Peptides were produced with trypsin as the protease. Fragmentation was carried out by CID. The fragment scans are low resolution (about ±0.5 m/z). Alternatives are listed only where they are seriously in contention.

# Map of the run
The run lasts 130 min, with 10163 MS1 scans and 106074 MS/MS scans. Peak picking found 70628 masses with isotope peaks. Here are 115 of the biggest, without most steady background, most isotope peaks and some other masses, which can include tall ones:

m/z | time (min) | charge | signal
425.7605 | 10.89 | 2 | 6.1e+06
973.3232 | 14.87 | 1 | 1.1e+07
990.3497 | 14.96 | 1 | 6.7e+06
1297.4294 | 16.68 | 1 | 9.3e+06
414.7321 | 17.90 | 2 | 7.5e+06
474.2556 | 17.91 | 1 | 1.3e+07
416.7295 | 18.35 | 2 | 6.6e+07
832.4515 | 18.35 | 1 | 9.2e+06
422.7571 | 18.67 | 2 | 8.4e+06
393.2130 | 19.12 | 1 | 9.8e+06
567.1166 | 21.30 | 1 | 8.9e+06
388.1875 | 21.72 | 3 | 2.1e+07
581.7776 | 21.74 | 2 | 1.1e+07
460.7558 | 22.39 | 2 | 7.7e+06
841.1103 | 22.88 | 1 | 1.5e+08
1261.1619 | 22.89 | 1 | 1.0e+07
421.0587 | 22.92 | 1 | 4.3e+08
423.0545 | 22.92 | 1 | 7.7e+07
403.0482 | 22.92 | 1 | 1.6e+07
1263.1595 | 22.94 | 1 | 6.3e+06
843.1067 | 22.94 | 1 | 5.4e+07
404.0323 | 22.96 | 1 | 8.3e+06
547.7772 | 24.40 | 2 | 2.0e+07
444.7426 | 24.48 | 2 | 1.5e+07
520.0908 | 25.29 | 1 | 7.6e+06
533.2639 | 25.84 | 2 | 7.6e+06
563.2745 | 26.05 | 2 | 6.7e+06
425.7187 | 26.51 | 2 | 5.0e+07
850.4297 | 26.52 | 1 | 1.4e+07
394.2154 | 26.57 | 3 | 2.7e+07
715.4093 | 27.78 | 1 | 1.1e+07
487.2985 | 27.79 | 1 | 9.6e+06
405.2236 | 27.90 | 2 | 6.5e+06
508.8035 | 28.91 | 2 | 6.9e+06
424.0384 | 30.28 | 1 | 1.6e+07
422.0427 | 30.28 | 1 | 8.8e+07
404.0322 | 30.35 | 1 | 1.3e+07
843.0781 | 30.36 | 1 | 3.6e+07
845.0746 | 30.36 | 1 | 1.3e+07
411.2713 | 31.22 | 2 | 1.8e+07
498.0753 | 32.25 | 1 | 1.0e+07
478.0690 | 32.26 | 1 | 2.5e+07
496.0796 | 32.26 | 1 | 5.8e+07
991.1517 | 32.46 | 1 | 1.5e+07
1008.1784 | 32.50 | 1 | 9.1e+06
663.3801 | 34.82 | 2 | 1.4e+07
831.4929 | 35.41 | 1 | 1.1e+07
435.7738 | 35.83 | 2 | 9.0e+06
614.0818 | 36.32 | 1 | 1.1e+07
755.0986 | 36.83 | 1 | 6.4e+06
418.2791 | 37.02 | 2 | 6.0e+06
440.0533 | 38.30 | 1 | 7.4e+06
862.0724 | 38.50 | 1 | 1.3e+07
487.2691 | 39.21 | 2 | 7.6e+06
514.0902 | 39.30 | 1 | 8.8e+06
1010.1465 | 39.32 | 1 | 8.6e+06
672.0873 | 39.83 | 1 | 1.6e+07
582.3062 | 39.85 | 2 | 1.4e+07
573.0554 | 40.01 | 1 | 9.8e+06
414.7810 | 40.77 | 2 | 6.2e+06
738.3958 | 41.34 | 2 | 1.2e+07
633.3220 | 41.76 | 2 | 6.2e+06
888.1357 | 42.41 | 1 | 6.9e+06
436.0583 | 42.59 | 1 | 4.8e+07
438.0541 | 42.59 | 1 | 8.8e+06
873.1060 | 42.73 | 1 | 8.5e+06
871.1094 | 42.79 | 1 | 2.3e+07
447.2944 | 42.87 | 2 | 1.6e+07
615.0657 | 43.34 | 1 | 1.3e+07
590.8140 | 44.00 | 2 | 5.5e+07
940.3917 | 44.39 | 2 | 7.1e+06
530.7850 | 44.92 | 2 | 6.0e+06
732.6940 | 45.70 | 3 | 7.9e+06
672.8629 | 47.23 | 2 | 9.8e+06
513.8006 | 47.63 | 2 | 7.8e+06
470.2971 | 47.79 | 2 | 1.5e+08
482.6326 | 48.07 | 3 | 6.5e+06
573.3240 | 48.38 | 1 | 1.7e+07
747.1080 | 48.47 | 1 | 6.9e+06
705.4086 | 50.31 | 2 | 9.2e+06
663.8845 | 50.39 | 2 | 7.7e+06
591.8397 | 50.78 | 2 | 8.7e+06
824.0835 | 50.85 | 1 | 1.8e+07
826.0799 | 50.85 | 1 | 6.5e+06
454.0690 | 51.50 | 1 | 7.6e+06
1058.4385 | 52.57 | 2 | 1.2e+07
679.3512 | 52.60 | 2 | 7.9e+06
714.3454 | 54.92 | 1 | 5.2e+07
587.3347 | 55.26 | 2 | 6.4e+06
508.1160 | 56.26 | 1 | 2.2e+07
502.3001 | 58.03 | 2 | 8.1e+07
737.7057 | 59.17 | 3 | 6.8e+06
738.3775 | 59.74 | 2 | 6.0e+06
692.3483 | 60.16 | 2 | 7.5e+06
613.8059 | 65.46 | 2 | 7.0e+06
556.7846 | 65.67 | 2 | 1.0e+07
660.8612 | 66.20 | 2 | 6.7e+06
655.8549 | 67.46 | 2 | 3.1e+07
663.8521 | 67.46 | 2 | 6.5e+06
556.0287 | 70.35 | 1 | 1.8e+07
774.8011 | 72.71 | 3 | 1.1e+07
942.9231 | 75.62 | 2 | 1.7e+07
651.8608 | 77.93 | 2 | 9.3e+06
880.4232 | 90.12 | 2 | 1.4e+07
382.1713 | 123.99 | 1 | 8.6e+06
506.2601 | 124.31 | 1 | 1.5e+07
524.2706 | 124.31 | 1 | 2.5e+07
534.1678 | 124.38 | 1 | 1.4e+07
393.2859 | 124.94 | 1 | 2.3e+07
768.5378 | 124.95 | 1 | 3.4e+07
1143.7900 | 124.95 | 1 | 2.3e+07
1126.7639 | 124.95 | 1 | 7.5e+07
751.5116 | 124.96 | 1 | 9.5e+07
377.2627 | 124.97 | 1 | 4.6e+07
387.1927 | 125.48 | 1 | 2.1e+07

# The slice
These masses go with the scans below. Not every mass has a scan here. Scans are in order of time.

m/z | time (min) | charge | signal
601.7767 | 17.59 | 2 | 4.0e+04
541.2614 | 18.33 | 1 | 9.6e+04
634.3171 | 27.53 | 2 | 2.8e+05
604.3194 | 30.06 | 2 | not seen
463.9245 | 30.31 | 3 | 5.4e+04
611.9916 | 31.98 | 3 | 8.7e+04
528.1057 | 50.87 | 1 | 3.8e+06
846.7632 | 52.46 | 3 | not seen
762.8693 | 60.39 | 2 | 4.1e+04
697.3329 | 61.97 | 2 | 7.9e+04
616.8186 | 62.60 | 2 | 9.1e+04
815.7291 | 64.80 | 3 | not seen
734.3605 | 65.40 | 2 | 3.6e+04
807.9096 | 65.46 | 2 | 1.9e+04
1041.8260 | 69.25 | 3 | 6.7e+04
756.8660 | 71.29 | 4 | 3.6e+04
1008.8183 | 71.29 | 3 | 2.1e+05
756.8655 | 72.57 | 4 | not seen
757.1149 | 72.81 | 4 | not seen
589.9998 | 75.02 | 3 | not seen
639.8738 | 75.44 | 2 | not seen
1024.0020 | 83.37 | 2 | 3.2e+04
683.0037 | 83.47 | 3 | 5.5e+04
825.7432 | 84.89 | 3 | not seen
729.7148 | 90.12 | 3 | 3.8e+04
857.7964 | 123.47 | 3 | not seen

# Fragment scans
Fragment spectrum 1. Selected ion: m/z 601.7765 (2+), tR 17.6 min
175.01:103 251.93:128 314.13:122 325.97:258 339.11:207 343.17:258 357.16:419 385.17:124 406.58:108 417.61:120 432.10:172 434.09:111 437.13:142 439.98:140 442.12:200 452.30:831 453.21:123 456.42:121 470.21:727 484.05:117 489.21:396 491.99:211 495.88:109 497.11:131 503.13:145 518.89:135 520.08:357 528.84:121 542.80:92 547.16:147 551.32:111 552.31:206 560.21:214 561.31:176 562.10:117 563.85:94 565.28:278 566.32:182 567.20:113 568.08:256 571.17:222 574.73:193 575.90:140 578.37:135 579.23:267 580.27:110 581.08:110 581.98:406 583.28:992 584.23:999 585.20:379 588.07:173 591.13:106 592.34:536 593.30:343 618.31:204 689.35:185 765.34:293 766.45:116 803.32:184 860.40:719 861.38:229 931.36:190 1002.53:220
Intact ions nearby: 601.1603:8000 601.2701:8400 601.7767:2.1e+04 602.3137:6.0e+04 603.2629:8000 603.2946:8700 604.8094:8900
Ions assigned:
y8 860.40
prec-H2O 2+ 592.34
b4 or y3 343.17
y8 iso1 861.38
y10 1002.53
y5 618.31
y9 931.36
y6 689.35
y7 803.32
y4 503.13
b6-NH3 497.11
Match: AEAAGNADC[+57.0215]PVK - 99%

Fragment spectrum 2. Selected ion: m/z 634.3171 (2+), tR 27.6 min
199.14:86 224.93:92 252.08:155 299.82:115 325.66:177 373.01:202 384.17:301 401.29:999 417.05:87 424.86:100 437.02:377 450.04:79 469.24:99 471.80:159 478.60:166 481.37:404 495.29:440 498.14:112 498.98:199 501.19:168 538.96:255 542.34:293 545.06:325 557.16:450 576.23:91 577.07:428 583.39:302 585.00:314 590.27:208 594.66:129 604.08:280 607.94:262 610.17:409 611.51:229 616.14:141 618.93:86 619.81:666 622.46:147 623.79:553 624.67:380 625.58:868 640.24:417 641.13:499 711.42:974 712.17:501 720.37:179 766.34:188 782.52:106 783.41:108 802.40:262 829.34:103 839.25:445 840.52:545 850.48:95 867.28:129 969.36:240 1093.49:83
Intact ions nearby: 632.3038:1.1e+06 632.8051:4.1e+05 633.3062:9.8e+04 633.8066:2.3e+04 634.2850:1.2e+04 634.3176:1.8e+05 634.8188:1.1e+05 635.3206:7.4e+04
Ions assigned:
y3 401.29
y7 711.42
prec-H2O 2+ 625.58
b6 557.16
y9 839.25
y6 640.24
b7-H2O 610.17
y11 2+ 542.34
b10 867.28
y8 782.52
b12 1093.49
Match: LADEGAAPAAPER - 99%

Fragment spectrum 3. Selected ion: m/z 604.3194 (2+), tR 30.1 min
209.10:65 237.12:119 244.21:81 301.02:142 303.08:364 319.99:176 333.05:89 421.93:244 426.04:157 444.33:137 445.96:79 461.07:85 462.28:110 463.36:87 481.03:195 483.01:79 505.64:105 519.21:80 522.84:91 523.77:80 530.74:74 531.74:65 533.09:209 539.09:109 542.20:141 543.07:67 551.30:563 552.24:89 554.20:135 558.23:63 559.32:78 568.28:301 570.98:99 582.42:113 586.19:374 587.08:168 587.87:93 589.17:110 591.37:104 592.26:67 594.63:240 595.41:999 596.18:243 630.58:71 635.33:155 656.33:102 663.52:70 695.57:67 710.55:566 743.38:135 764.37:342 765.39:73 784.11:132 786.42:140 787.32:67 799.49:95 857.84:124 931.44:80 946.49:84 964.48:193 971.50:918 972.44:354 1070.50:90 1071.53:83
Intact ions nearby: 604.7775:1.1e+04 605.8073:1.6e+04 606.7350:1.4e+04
Ions assigned:
prec-H2O 2+ 595.41
y9 971.50
y9 iso1 972.44
b7 764.37
b9 964.48
y4 444.33
y7 743.38
b2 237.12
y6 656.33
y10 1070.50
b9-H2O 946.49
y2 244.21
y5 559.32
b7 iso1 765.39
a2 209.10
Match: HVDISPDVTPK - 99%

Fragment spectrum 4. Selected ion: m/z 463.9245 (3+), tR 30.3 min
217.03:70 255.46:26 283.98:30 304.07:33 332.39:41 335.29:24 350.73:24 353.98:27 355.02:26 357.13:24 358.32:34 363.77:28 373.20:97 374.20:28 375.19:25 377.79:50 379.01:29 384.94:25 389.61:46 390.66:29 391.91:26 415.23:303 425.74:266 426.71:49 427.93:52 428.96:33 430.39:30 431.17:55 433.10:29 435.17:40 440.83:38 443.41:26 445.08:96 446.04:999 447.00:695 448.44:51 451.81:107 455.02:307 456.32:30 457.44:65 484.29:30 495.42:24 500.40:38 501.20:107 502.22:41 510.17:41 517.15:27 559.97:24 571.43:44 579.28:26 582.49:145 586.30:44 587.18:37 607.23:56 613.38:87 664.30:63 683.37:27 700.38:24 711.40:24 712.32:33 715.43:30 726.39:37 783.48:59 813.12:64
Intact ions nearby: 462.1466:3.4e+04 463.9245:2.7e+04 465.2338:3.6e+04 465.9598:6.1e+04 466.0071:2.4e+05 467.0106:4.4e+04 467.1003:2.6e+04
Ions assigned:
y8 2+ 446.04
y11 3+ 425.74
y3 373.20
b5 613.38
y6 664.30
b7 783.48
y5 607.23
y4 510.17
b6 726.39
y3 iso1 374.20
Match: DRDLIIGPHPTR - 99%

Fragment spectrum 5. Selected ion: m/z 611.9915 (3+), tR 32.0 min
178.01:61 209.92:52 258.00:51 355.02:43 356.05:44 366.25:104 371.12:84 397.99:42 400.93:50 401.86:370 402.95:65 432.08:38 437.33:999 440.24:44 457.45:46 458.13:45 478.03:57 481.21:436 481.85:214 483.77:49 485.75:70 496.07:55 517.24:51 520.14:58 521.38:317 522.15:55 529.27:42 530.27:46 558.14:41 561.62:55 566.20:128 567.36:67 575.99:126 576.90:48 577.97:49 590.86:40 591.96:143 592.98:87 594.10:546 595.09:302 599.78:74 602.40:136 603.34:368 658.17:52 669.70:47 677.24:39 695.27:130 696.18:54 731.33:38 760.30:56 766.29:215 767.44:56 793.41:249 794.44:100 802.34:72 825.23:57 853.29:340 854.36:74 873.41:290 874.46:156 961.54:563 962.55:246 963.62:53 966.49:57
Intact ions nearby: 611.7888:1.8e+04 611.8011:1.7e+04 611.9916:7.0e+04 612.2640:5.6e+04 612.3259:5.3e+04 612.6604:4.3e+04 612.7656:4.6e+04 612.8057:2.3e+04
Ions assigned:
b10 2+ 437.33
y11 961.54
y11 2+ 481.21
b9 2+ 401.86
b12 2+ 521.38
b10 873.41
y9 793.41
y11 iso1 962.55
b10 iso1 874.46
b8 2+ 366.25
y9 iso1 794.44
b9 802.34
b11 2+ 485.75
y5 457.45
y5-NH3 440.24
b8 731.33
Match: DHAPAPAAAAPAPAPAAAAPK - 90%

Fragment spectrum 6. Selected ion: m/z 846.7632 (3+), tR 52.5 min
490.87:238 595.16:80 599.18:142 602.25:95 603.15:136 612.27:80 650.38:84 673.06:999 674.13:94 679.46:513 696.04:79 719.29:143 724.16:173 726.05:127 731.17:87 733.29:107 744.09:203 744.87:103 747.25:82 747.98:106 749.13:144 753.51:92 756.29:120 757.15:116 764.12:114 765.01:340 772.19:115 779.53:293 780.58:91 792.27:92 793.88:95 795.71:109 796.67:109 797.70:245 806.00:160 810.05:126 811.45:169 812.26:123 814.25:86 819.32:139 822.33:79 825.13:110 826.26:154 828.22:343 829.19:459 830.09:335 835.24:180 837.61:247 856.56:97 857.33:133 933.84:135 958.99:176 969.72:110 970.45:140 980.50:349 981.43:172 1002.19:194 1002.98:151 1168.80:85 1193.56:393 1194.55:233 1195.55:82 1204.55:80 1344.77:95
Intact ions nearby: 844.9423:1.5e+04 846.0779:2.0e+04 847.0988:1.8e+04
Ions assigned:
y14 2+ 673.06
b12 1193.56
y10 980.50
b17 2+ 828.22
b16 2+ 779.53
y10 2+ 490.87
b12 iso1 1194.55
y16 2+ 744.09
y10 iso1 981.43
b6 599.18
y20 2+ 970.45
y18 2+ 857.33
y14 1344.77
y6 612.27
y6-NH3 595.16
Match: VEVEAAPEPEAAPPAVPAAEPEAPAK with an M+1 precursor - 75%

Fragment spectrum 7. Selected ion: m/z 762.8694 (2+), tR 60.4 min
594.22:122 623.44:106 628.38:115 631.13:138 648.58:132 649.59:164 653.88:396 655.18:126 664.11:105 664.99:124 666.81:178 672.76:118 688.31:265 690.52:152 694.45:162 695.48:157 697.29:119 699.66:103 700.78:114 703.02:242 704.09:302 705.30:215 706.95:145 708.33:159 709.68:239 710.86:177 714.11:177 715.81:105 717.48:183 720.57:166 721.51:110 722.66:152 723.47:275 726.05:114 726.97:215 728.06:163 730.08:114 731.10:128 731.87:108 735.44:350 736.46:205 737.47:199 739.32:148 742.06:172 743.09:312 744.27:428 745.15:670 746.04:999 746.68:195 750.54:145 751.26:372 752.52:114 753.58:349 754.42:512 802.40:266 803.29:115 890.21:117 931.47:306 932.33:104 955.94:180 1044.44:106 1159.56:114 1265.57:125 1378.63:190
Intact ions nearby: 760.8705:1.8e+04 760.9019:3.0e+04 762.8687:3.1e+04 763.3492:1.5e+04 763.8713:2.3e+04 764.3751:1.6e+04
Ions assigned:
y11 2+ 653.88
prec-H2O 2+ 753.58
y8 931.47
b6 723.47
y7 802.40
y6 688.31
b12 1378.63
b11 1265.57
b5 594.22
y7 iso1 803.29
y10 1159.56
y9 1044.44
y8 iso1 932.33
Match: AFFDLENGNQELK - 99%

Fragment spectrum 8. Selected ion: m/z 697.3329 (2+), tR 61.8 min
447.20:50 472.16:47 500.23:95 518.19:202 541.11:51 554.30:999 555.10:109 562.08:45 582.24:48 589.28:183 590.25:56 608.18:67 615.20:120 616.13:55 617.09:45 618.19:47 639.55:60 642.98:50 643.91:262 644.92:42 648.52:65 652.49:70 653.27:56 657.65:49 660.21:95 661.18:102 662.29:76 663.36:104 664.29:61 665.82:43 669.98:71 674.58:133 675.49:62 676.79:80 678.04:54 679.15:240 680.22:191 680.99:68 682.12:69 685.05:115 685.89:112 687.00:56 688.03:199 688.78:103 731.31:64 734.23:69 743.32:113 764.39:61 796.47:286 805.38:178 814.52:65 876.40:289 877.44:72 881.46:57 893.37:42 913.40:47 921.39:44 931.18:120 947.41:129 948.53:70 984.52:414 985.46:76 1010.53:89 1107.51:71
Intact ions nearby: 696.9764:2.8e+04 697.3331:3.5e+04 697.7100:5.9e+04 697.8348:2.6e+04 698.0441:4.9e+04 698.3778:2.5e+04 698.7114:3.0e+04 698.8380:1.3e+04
Ions assigned:
b9 876.40
y7 518.19
y8 589.28
b8 805.38
b10 947.41
b6 663.36
y9 660.21
y7-H2O 500.23
b9 iso1 877.44
b10 iso1 948.53
b7 734.23
y10 731.31
y8 iso1 590.25
y6 447.20
Match: FTAEDVAAAAGGATAA - 90%

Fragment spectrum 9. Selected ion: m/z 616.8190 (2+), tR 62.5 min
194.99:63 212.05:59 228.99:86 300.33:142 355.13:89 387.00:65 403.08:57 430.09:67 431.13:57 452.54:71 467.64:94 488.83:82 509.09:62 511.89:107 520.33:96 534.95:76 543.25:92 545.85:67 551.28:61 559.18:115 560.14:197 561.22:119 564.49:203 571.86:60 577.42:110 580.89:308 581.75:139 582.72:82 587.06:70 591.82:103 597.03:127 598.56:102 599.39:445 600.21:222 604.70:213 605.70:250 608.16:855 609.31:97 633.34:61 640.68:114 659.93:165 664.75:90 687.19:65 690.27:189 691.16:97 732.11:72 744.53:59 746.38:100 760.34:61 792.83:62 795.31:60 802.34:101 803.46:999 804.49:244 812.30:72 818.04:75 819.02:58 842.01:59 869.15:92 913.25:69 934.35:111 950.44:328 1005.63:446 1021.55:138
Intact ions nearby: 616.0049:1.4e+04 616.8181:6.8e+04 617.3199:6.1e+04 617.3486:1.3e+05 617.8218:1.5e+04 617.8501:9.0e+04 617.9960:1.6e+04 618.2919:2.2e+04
Ions assigned:
y6 803.46
prec-H2O 2+ 608.16
y7 950.44
y6 iso1 804.49
y5 690.27
y8 1021.55
y4 561.22
y5 iso1 691.16
b5 543.25
b4 430.09
b2-NH3 194.99
b2 212.05
Match: NPAFLEWEVK - 99%

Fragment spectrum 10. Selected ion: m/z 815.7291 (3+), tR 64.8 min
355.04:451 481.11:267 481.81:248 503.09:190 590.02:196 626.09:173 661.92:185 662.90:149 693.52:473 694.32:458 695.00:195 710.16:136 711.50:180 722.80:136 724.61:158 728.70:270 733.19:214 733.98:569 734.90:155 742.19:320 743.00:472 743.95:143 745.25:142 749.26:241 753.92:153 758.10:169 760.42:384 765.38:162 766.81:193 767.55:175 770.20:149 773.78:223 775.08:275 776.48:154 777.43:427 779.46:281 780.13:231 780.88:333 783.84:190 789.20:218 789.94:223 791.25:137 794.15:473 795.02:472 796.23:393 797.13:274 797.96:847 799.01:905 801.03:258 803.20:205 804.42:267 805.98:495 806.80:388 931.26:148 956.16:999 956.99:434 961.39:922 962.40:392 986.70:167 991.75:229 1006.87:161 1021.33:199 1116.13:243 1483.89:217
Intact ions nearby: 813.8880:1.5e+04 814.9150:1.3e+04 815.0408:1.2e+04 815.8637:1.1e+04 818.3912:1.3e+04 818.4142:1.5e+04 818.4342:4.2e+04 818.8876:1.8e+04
Ions assigned:
y18 2+ 956.16
y9 961.39
y7 777.43
y9 iso1 962.40
b14 2+ 742.19
y19 2+ 991.75
b14 1483.89
b15 2+ 791.25
Match: LDSFAPAPDKVNDLPSPFDGADR with an M+1 precursor - 60%

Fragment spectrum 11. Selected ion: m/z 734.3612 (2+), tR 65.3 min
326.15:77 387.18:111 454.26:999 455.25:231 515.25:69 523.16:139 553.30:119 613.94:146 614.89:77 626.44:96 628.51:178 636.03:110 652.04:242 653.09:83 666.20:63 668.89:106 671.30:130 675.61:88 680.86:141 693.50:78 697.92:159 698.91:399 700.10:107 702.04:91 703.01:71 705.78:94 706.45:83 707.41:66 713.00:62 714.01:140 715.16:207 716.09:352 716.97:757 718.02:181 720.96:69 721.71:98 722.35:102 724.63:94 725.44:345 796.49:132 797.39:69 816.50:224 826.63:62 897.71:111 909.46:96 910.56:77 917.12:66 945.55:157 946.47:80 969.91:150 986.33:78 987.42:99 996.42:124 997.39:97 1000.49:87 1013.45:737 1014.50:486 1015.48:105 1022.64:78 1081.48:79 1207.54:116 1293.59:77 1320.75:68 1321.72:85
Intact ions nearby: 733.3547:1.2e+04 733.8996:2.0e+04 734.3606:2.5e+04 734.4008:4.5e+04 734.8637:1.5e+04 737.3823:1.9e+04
Ions assigned:
prec-H2O 2+ 725.44
b5 652.04
y7 816.50
y5 628.51
y8 945.55
b4 523.16
y10 1207.54
y3 387.18
y11 2+ 668.89
b5 iso1 653.09
y8 iso1 946.47
b9 1081.48
b11 1293.59
y4 515.25
Match: MEDFETSLQVLR - 99%

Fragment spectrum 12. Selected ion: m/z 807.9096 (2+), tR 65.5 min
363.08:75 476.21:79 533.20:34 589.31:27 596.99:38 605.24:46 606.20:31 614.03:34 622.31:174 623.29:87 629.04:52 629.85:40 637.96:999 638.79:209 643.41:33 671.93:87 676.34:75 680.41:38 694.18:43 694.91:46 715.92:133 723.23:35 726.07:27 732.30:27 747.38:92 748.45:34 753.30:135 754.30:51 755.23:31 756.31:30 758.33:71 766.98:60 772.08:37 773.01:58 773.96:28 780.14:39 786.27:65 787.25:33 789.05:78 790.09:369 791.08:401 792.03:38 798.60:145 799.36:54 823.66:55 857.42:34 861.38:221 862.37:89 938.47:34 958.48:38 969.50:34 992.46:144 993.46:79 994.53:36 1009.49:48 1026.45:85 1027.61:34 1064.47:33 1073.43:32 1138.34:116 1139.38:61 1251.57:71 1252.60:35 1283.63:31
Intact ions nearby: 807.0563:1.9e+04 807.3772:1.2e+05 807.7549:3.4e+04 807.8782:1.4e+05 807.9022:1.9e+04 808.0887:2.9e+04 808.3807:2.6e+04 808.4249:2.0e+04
Ions assigned:
prec-H2O 2+ 798.60
y14 2+ 715.92
y10 1026.45
b5 476.21
y10-NH3 1009.49
y9 969.50
y10 iso1 1027.61
y5 533.20
b11-H2O 1064.47
y13 1283.63
b6 589.31
Match: LAFGSLGDSFSATSVR - 90%

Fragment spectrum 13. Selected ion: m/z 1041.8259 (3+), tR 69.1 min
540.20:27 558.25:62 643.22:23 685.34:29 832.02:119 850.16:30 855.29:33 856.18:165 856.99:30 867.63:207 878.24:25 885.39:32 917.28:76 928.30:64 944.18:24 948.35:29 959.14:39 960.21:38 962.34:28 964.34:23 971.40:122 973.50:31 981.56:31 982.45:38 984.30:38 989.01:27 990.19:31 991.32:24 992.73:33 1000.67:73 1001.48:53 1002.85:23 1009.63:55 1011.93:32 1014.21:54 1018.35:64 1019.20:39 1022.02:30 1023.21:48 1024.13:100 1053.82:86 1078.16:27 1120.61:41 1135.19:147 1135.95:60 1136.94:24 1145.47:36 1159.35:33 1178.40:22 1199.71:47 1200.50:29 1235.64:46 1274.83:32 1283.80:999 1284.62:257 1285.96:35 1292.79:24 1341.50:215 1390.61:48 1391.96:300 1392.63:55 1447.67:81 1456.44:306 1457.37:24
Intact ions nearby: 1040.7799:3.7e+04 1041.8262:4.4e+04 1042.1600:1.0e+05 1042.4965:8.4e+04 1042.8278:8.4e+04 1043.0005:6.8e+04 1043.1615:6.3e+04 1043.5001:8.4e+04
Ions assigned:
y22 2+ 1283.80
y25 2+ 1456.44
y24 2+ 1391.96
y23 2+ 1341.50
y15 2+ 867.63
y22 3+ 856.18
y19 2+ 1135.19
y25 3+ 971.40
y14 2+ 832.02
y18 2+ 1053.82
b9 1018.35
b5 558.25
b12 1390.61
y20 2+ 1199.71
b9 iso1 1019.20
b8 855.29
y17 2+ 973.50
y6 685.34
b5-H2O 540.20
b10 1178.40
Match: VIETDPAEYC[+57.0215]IVAPDTEIFC[+57.0215]DGEPVKR - 99%

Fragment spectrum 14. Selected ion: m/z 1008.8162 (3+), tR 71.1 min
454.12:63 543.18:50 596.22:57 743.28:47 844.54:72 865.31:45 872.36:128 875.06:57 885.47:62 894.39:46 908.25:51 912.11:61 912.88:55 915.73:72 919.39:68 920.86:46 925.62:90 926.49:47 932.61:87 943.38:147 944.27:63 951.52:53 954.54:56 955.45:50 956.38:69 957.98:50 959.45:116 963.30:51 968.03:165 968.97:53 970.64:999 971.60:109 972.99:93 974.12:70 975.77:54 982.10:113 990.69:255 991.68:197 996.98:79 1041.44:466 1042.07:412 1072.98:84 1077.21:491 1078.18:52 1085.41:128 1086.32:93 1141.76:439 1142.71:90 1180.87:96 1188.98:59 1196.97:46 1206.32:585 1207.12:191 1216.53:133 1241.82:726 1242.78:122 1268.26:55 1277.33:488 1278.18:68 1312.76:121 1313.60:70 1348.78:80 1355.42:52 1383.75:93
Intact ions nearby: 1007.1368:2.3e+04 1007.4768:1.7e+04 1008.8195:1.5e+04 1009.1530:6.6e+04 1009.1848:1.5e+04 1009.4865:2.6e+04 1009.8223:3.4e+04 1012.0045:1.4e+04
Ions assigned:
y18 2+ 970.64
y24 2+ 1241.82
y21 2+ 1077.21
y25 2+ 1277.33
y20 2+ 1041.44
b10 943.38
y11 1216.53
b12 1085.41
b9 872.36
y28 2+ 1383.75
b12 iso1 1086.32
b10 iso1 944.27
b5-H2O 454.12
b6 543.18
b24 2+ 1196.97
Match: EEAAAAEEAAAAPEAVLTLHADNFDDAIAK - 90%

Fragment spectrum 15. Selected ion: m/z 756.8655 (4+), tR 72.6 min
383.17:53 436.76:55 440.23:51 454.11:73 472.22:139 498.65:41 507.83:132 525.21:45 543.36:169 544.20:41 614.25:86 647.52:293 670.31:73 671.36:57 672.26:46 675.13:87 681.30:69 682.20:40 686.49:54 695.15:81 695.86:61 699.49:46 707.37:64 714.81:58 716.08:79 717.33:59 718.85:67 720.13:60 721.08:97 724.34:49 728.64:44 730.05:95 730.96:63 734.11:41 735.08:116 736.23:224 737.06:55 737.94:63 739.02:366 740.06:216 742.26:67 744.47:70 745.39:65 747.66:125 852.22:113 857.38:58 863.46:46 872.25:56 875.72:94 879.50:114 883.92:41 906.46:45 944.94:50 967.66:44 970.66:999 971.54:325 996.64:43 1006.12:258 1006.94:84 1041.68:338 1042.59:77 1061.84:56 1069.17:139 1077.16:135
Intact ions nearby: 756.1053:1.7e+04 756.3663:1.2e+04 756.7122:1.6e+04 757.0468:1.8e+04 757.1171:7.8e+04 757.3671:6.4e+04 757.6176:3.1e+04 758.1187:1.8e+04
Same neutral mass as scan 14, at another charge. Shared peaks include that scan's b9, y18 2+, y20 2+ and y21 2+.
Ions assigned:
y18 2+ 970.66
y20 2+ 1041.68
y19 2+ 1006.12
b6 or b12 2+ 543.36
b5 472.22
y21 2+ 1077.16
b11 2+ 507.83
y26 3+ 875.72
y6-H2O 614.25
b9 872.25
b4-H2O 383.17
b6-H2O 525.21
Match: EEAAAAEEAAAAPEAVLTLHADNFDDAIAK - 90%

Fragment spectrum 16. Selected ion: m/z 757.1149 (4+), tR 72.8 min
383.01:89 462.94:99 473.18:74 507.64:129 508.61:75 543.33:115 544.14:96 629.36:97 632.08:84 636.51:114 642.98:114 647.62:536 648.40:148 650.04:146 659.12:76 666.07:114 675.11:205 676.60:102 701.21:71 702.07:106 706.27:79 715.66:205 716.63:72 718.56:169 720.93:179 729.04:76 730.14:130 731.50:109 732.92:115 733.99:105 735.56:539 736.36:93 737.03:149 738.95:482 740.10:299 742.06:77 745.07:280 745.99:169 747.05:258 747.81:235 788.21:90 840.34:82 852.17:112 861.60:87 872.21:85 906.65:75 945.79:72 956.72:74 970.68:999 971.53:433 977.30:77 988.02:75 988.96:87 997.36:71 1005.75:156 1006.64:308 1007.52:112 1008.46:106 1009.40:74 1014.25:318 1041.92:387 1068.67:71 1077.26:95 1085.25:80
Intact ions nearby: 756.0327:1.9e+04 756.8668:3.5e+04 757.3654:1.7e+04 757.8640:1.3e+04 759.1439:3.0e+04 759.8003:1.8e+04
Ions assigned:
y18 2+ 970.68
y18 3+ 647.62
y20 2+ 1041.92
b11 1014.25
y21 3+ 718.56
b6 543.33
y21 2+ 1077.26
b9 872.21
Match: EEAAAAEEAAAAPEAVLTLHADNFDDAIAK with an M+1 precursor - 75%

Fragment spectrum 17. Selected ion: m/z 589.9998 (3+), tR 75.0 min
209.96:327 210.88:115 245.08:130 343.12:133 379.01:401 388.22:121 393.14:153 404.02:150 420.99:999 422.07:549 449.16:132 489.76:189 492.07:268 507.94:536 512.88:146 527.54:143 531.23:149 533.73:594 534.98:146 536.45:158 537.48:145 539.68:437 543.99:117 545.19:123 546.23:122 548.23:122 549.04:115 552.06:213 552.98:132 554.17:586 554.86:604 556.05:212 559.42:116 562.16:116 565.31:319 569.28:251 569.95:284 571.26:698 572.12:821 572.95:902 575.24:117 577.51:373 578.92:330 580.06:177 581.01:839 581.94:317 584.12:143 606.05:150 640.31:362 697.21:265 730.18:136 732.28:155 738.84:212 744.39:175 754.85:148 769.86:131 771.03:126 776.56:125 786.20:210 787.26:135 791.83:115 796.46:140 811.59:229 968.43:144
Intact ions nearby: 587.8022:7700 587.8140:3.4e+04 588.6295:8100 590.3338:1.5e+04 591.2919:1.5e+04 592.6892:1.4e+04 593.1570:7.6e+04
Ions assigned:
b6 640.31
y11 2+ 565.31
b7 697.21
b16 2+ 811.59
y7 744.39
y10 2+ 536.45
b15 2+ 754.85
b10 2+ 512.88
prec-H2O 3+ 584.12
b8 796.46
y4 388.22
Match: LNLEAVGVEVDQIGAIK - 90%

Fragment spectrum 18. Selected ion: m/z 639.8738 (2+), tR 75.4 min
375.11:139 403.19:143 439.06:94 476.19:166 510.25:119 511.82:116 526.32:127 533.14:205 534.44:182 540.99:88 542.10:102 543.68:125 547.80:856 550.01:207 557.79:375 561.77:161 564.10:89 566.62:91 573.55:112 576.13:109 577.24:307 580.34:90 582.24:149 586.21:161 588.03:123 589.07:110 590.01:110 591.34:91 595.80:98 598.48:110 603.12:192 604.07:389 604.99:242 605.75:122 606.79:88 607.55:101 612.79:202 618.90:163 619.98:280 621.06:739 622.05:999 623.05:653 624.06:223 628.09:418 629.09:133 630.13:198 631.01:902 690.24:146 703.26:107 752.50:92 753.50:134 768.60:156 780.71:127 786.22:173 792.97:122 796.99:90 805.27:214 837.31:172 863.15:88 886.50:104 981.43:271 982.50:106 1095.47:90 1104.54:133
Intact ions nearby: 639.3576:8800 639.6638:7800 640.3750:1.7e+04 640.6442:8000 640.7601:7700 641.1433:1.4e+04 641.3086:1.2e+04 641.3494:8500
Ions assigned:
prec-H2O 2+ 631.01
y10 2+ 547.80
y5 577.24
y9 981.43
y7 837.31
y4 476.19
y6 690.24
y3 375.11
b11 1104.54
y9 iso1 982.50
b9-H2O 886.50
Match: ALLGSFLTTLSR - 99%

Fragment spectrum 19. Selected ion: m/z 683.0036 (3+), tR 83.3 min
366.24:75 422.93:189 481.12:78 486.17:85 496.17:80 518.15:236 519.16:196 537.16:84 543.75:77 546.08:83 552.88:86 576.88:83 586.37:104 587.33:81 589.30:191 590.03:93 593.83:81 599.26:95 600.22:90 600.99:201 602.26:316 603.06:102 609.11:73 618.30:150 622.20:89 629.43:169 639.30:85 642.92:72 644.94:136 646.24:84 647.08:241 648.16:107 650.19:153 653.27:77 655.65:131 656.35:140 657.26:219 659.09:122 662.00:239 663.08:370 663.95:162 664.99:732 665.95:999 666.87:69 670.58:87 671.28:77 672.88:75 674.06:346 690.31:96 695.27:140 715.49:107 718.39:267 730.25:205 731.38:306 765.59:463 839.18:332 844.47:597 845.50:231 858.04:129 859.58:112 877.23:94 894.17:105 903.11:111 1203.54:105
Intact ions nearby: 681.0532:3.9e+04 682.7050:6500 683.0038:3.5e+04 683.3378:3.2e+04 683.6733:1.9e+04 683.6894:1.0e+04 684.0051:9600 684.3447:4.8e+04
Ions assigned:
y7 844.47
y14 2+ 765.59
y15 2+ 839.18
b11 2+ 602.26
y6 731.38
b6 718.39
b4 518.15
y7 iso1 845.50
b5 589.30
y7 2+ 422.93
y5 618.30
b12 2+ 659.09
y16 2+ 903.11
b13 2+ 715.49
b11 1203.54
b16 2+ or y16-H2O 2+ 894.17
y10 2+ 586.37
a6 690.31
b10 2+ 552.88
b9 2+ 496.17
b10-H2O 2+ 543.75
y6 2+ 366.24
Match: [+42.0106]-AEQFAESANNVIIEEVNK - 99%

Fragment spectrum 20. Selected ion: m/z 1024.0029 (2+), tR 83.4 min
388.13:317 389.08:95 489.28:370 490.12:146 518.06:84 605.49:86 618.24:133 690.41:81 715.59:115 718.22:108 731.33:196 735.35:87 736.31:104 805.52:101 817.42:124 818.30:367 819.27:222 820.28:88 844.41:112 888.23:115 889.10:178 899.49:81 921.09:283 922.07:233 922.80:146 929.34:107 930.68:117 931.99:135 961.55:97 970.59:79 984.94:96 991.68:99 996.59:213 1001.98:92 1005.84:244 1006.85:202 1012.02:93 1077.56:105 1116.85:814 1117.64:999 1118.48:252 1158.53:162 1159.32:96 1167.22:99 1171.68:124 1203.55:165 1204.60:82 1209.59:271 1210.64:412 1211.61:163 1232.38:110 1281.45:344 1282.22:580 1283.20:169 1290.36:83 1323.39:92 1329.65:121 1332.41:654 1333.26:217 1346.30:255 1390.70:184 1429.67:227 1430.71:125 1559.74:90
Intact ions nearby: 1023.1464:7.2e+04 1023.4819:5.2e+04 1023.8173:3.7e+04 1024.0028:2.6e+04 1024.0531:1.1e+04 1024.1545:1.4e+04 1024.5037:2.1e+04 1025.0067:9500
Same neutral mass as scan 19, in a different charge state and at about the same time. The peaks in common include scan 19's b4, b6, b11, y5, y6 and y7.
Ions assigned:
y4 489.28
b13 1429.67
y6 731.33
b11 1203.55
y4 iso1 490.12
y5 618.24
b13 iso1 1430.71
y10 1171.68
y12 1329.65
y7 844.41
b6 718.22
b7 805.52
b4 518.06
b11 iso1 1204.60
a6 690.41
Match: [+42.0106]-AEQFAESANNVIIEEVNK - 90%

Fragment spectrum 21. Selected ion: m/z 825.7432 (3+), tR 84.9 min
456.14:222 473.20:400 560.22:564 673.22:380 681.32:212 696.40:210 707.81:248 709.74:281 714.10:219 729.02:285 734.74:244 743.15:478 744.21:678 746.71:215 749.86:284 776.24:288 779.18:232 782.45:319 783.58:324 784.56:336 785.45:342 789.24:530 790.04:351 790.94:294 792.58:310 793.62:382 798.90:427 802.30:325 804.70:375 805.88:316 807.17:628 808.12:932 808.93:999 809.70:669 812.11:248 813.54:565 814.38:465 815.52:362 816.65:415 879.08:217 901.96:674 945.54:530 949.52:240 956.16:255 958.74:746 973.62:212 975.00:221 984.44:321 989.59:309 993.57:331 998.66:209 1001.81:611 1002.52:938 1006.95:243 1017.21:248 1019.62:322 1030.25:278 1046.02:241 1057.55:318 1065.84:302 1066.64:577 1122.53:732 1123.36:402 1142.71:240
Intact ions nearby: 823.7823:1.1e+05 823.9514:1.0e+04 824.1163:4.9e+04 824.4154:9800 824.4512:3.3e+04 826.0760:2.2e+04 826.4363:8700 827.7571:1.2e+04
Ions assigned:
b18 2+ 958.74
b22 2+ 1122.53
y16 2+ 744.21
b17 2+ 901.96
b19 2+ 1001.81
y6 560.22
y5 473.20
y7 673.22
y8 802.30
y21 2+ 1057.55
b21 2+ 1065.84
b20 2+ 1030.25
b18-H2O 2+ 949.52
y5-NH3 456.14
Match: VFDLFDHDGDGVITAAELSGALGR - 90%

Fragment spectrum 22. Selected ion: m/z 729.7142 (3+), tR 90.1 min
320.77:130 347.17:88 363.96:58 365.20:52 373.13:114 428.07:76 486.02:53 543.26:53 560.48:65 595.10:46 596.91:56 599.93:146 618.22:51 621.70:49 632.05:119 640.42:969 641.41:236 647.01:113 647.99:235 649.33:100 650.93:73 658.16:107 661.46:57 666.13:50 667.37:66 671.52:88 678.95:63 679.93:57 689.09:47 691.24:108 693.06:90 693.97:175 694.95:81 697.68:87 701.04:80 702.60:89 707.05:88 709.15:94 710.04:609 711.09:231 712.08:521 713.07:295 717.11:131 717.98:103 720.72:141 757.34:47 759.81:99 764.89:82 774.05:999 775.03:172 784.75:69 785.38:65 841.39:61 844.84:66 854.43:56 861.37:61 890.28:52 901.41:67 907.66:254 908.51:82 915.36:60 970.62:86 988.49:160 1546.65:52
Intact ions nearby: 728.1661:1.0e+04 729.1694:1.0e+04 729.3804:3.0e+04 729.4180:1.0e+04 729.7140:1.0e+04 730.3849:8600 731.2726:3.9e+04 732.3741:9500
Ions assigned:
b14 2+ 774.05
y6 640.42
b17 2+ 907.66
y6 iso1 641.41
b9 988.49
y11 2+ 599.93
y6 2+ 320.77
b11 2+ 632.05
y3 373.13
y12 2+ 649.33
b9-H2O 970.62
b14-H2O 2+ 764.89
y15 2+ 784.75
b12 2+ 667.37
b14 1546.65
b5 618.22
Match: ELDLFASLVNC[+57.0215]ANVPGLPTR with an M+1 precursor - 90%

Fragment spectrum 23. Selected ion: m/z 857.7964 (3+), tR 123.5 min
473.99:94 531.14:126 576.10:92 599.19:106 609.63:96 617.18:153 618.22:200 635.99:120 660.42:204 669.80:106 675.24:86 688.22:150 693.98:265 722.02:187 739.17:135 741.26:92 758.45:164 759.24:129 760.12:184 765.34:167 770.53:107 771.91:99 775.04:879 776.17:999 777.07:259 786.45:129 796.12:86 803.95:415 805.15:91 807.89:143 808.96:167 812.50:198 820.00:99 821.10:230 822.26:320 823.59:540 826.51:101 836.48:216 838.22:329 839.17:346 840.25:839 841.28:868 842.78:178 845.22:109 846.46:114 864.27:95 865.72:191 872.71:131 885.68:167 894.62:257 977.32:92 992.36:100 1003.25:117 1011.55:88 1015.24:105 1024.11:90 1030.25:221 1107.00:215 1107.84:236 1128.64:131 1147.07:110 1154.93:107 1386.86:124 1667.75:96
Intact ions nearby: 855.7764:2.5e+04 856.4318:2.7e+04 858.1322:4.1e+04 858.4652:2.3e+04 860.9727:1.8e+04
Ions assigned: no ion series assigned
Match: unassigned

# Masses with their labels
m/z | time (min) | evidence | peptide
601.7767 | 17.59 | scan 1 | AEAAGNADC[+57.0215]PVK
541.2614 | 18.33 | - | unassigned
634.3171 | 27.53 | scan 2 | LADEGAAPAAPER
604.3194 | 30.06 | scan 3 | HVDISPDVTPK
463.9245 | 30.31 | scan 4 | DRDLIIGPHPTR
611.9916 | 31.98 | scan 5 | DHAPAPAAAAPAPAPAAAAPK
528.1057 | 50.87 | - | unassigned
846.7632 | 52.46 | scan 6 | VEVEAAPEPEAAPPAVPAAEPEAPAK with an M+1 precursor (uncertain)
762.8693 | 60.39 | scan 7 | AFFDLENGNQELK
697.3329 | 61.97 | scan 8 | FTAEDVAAAAGGATAA
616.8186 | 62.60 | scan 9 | NPAFLEWEVK
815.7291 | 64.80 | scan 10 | LDSFAPAPDKVNDLPSPFDGADR with an M+1 precursor (uncertain)
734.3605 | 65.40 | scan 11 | MEDFETSLQVLR
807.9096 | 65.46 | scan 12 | LAFGSLGDSFSATSVR
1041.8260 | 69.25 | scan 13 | VIETDPAEYC[+57.0215]IVAPDTEIFC[+57.0215]DGEPVKR
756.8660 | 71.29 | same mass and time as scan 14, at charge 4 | EEAAAAEEAAAAPEAVLTLHADNFDDAIAK
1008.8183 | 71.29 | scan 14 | EEAAAAEEAAAAPEAVLTLHADNFDDAIAK
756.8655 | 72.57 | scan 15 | EEAAAAEEAAAAPEAVLTLHADNFDDAIAK
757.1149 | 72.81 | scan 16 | EEAAAAEEAAAAPEAVLTLHADNFDDAIAK with an M+1 precursor (uncertain)
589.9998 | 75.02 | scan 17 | LNLEAVGVEVDQIGAIK
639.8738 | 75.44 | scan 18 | ALLGSFLTTLSR
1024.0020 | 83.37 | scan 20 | [+42.0106]-AEQFAESANNVIIEEVNK
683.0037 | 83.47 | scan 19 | [+42.0106]-AEQFAESANNVIIEEVNK
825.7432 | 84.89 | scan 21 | VFDLFDHDGDGVITAAELSGALGR
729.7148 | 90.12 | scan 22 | ELDLFASLVNC[+57.0215]ANVPGLPTR with an M+1 precursor
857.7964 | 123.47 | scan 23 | unassigned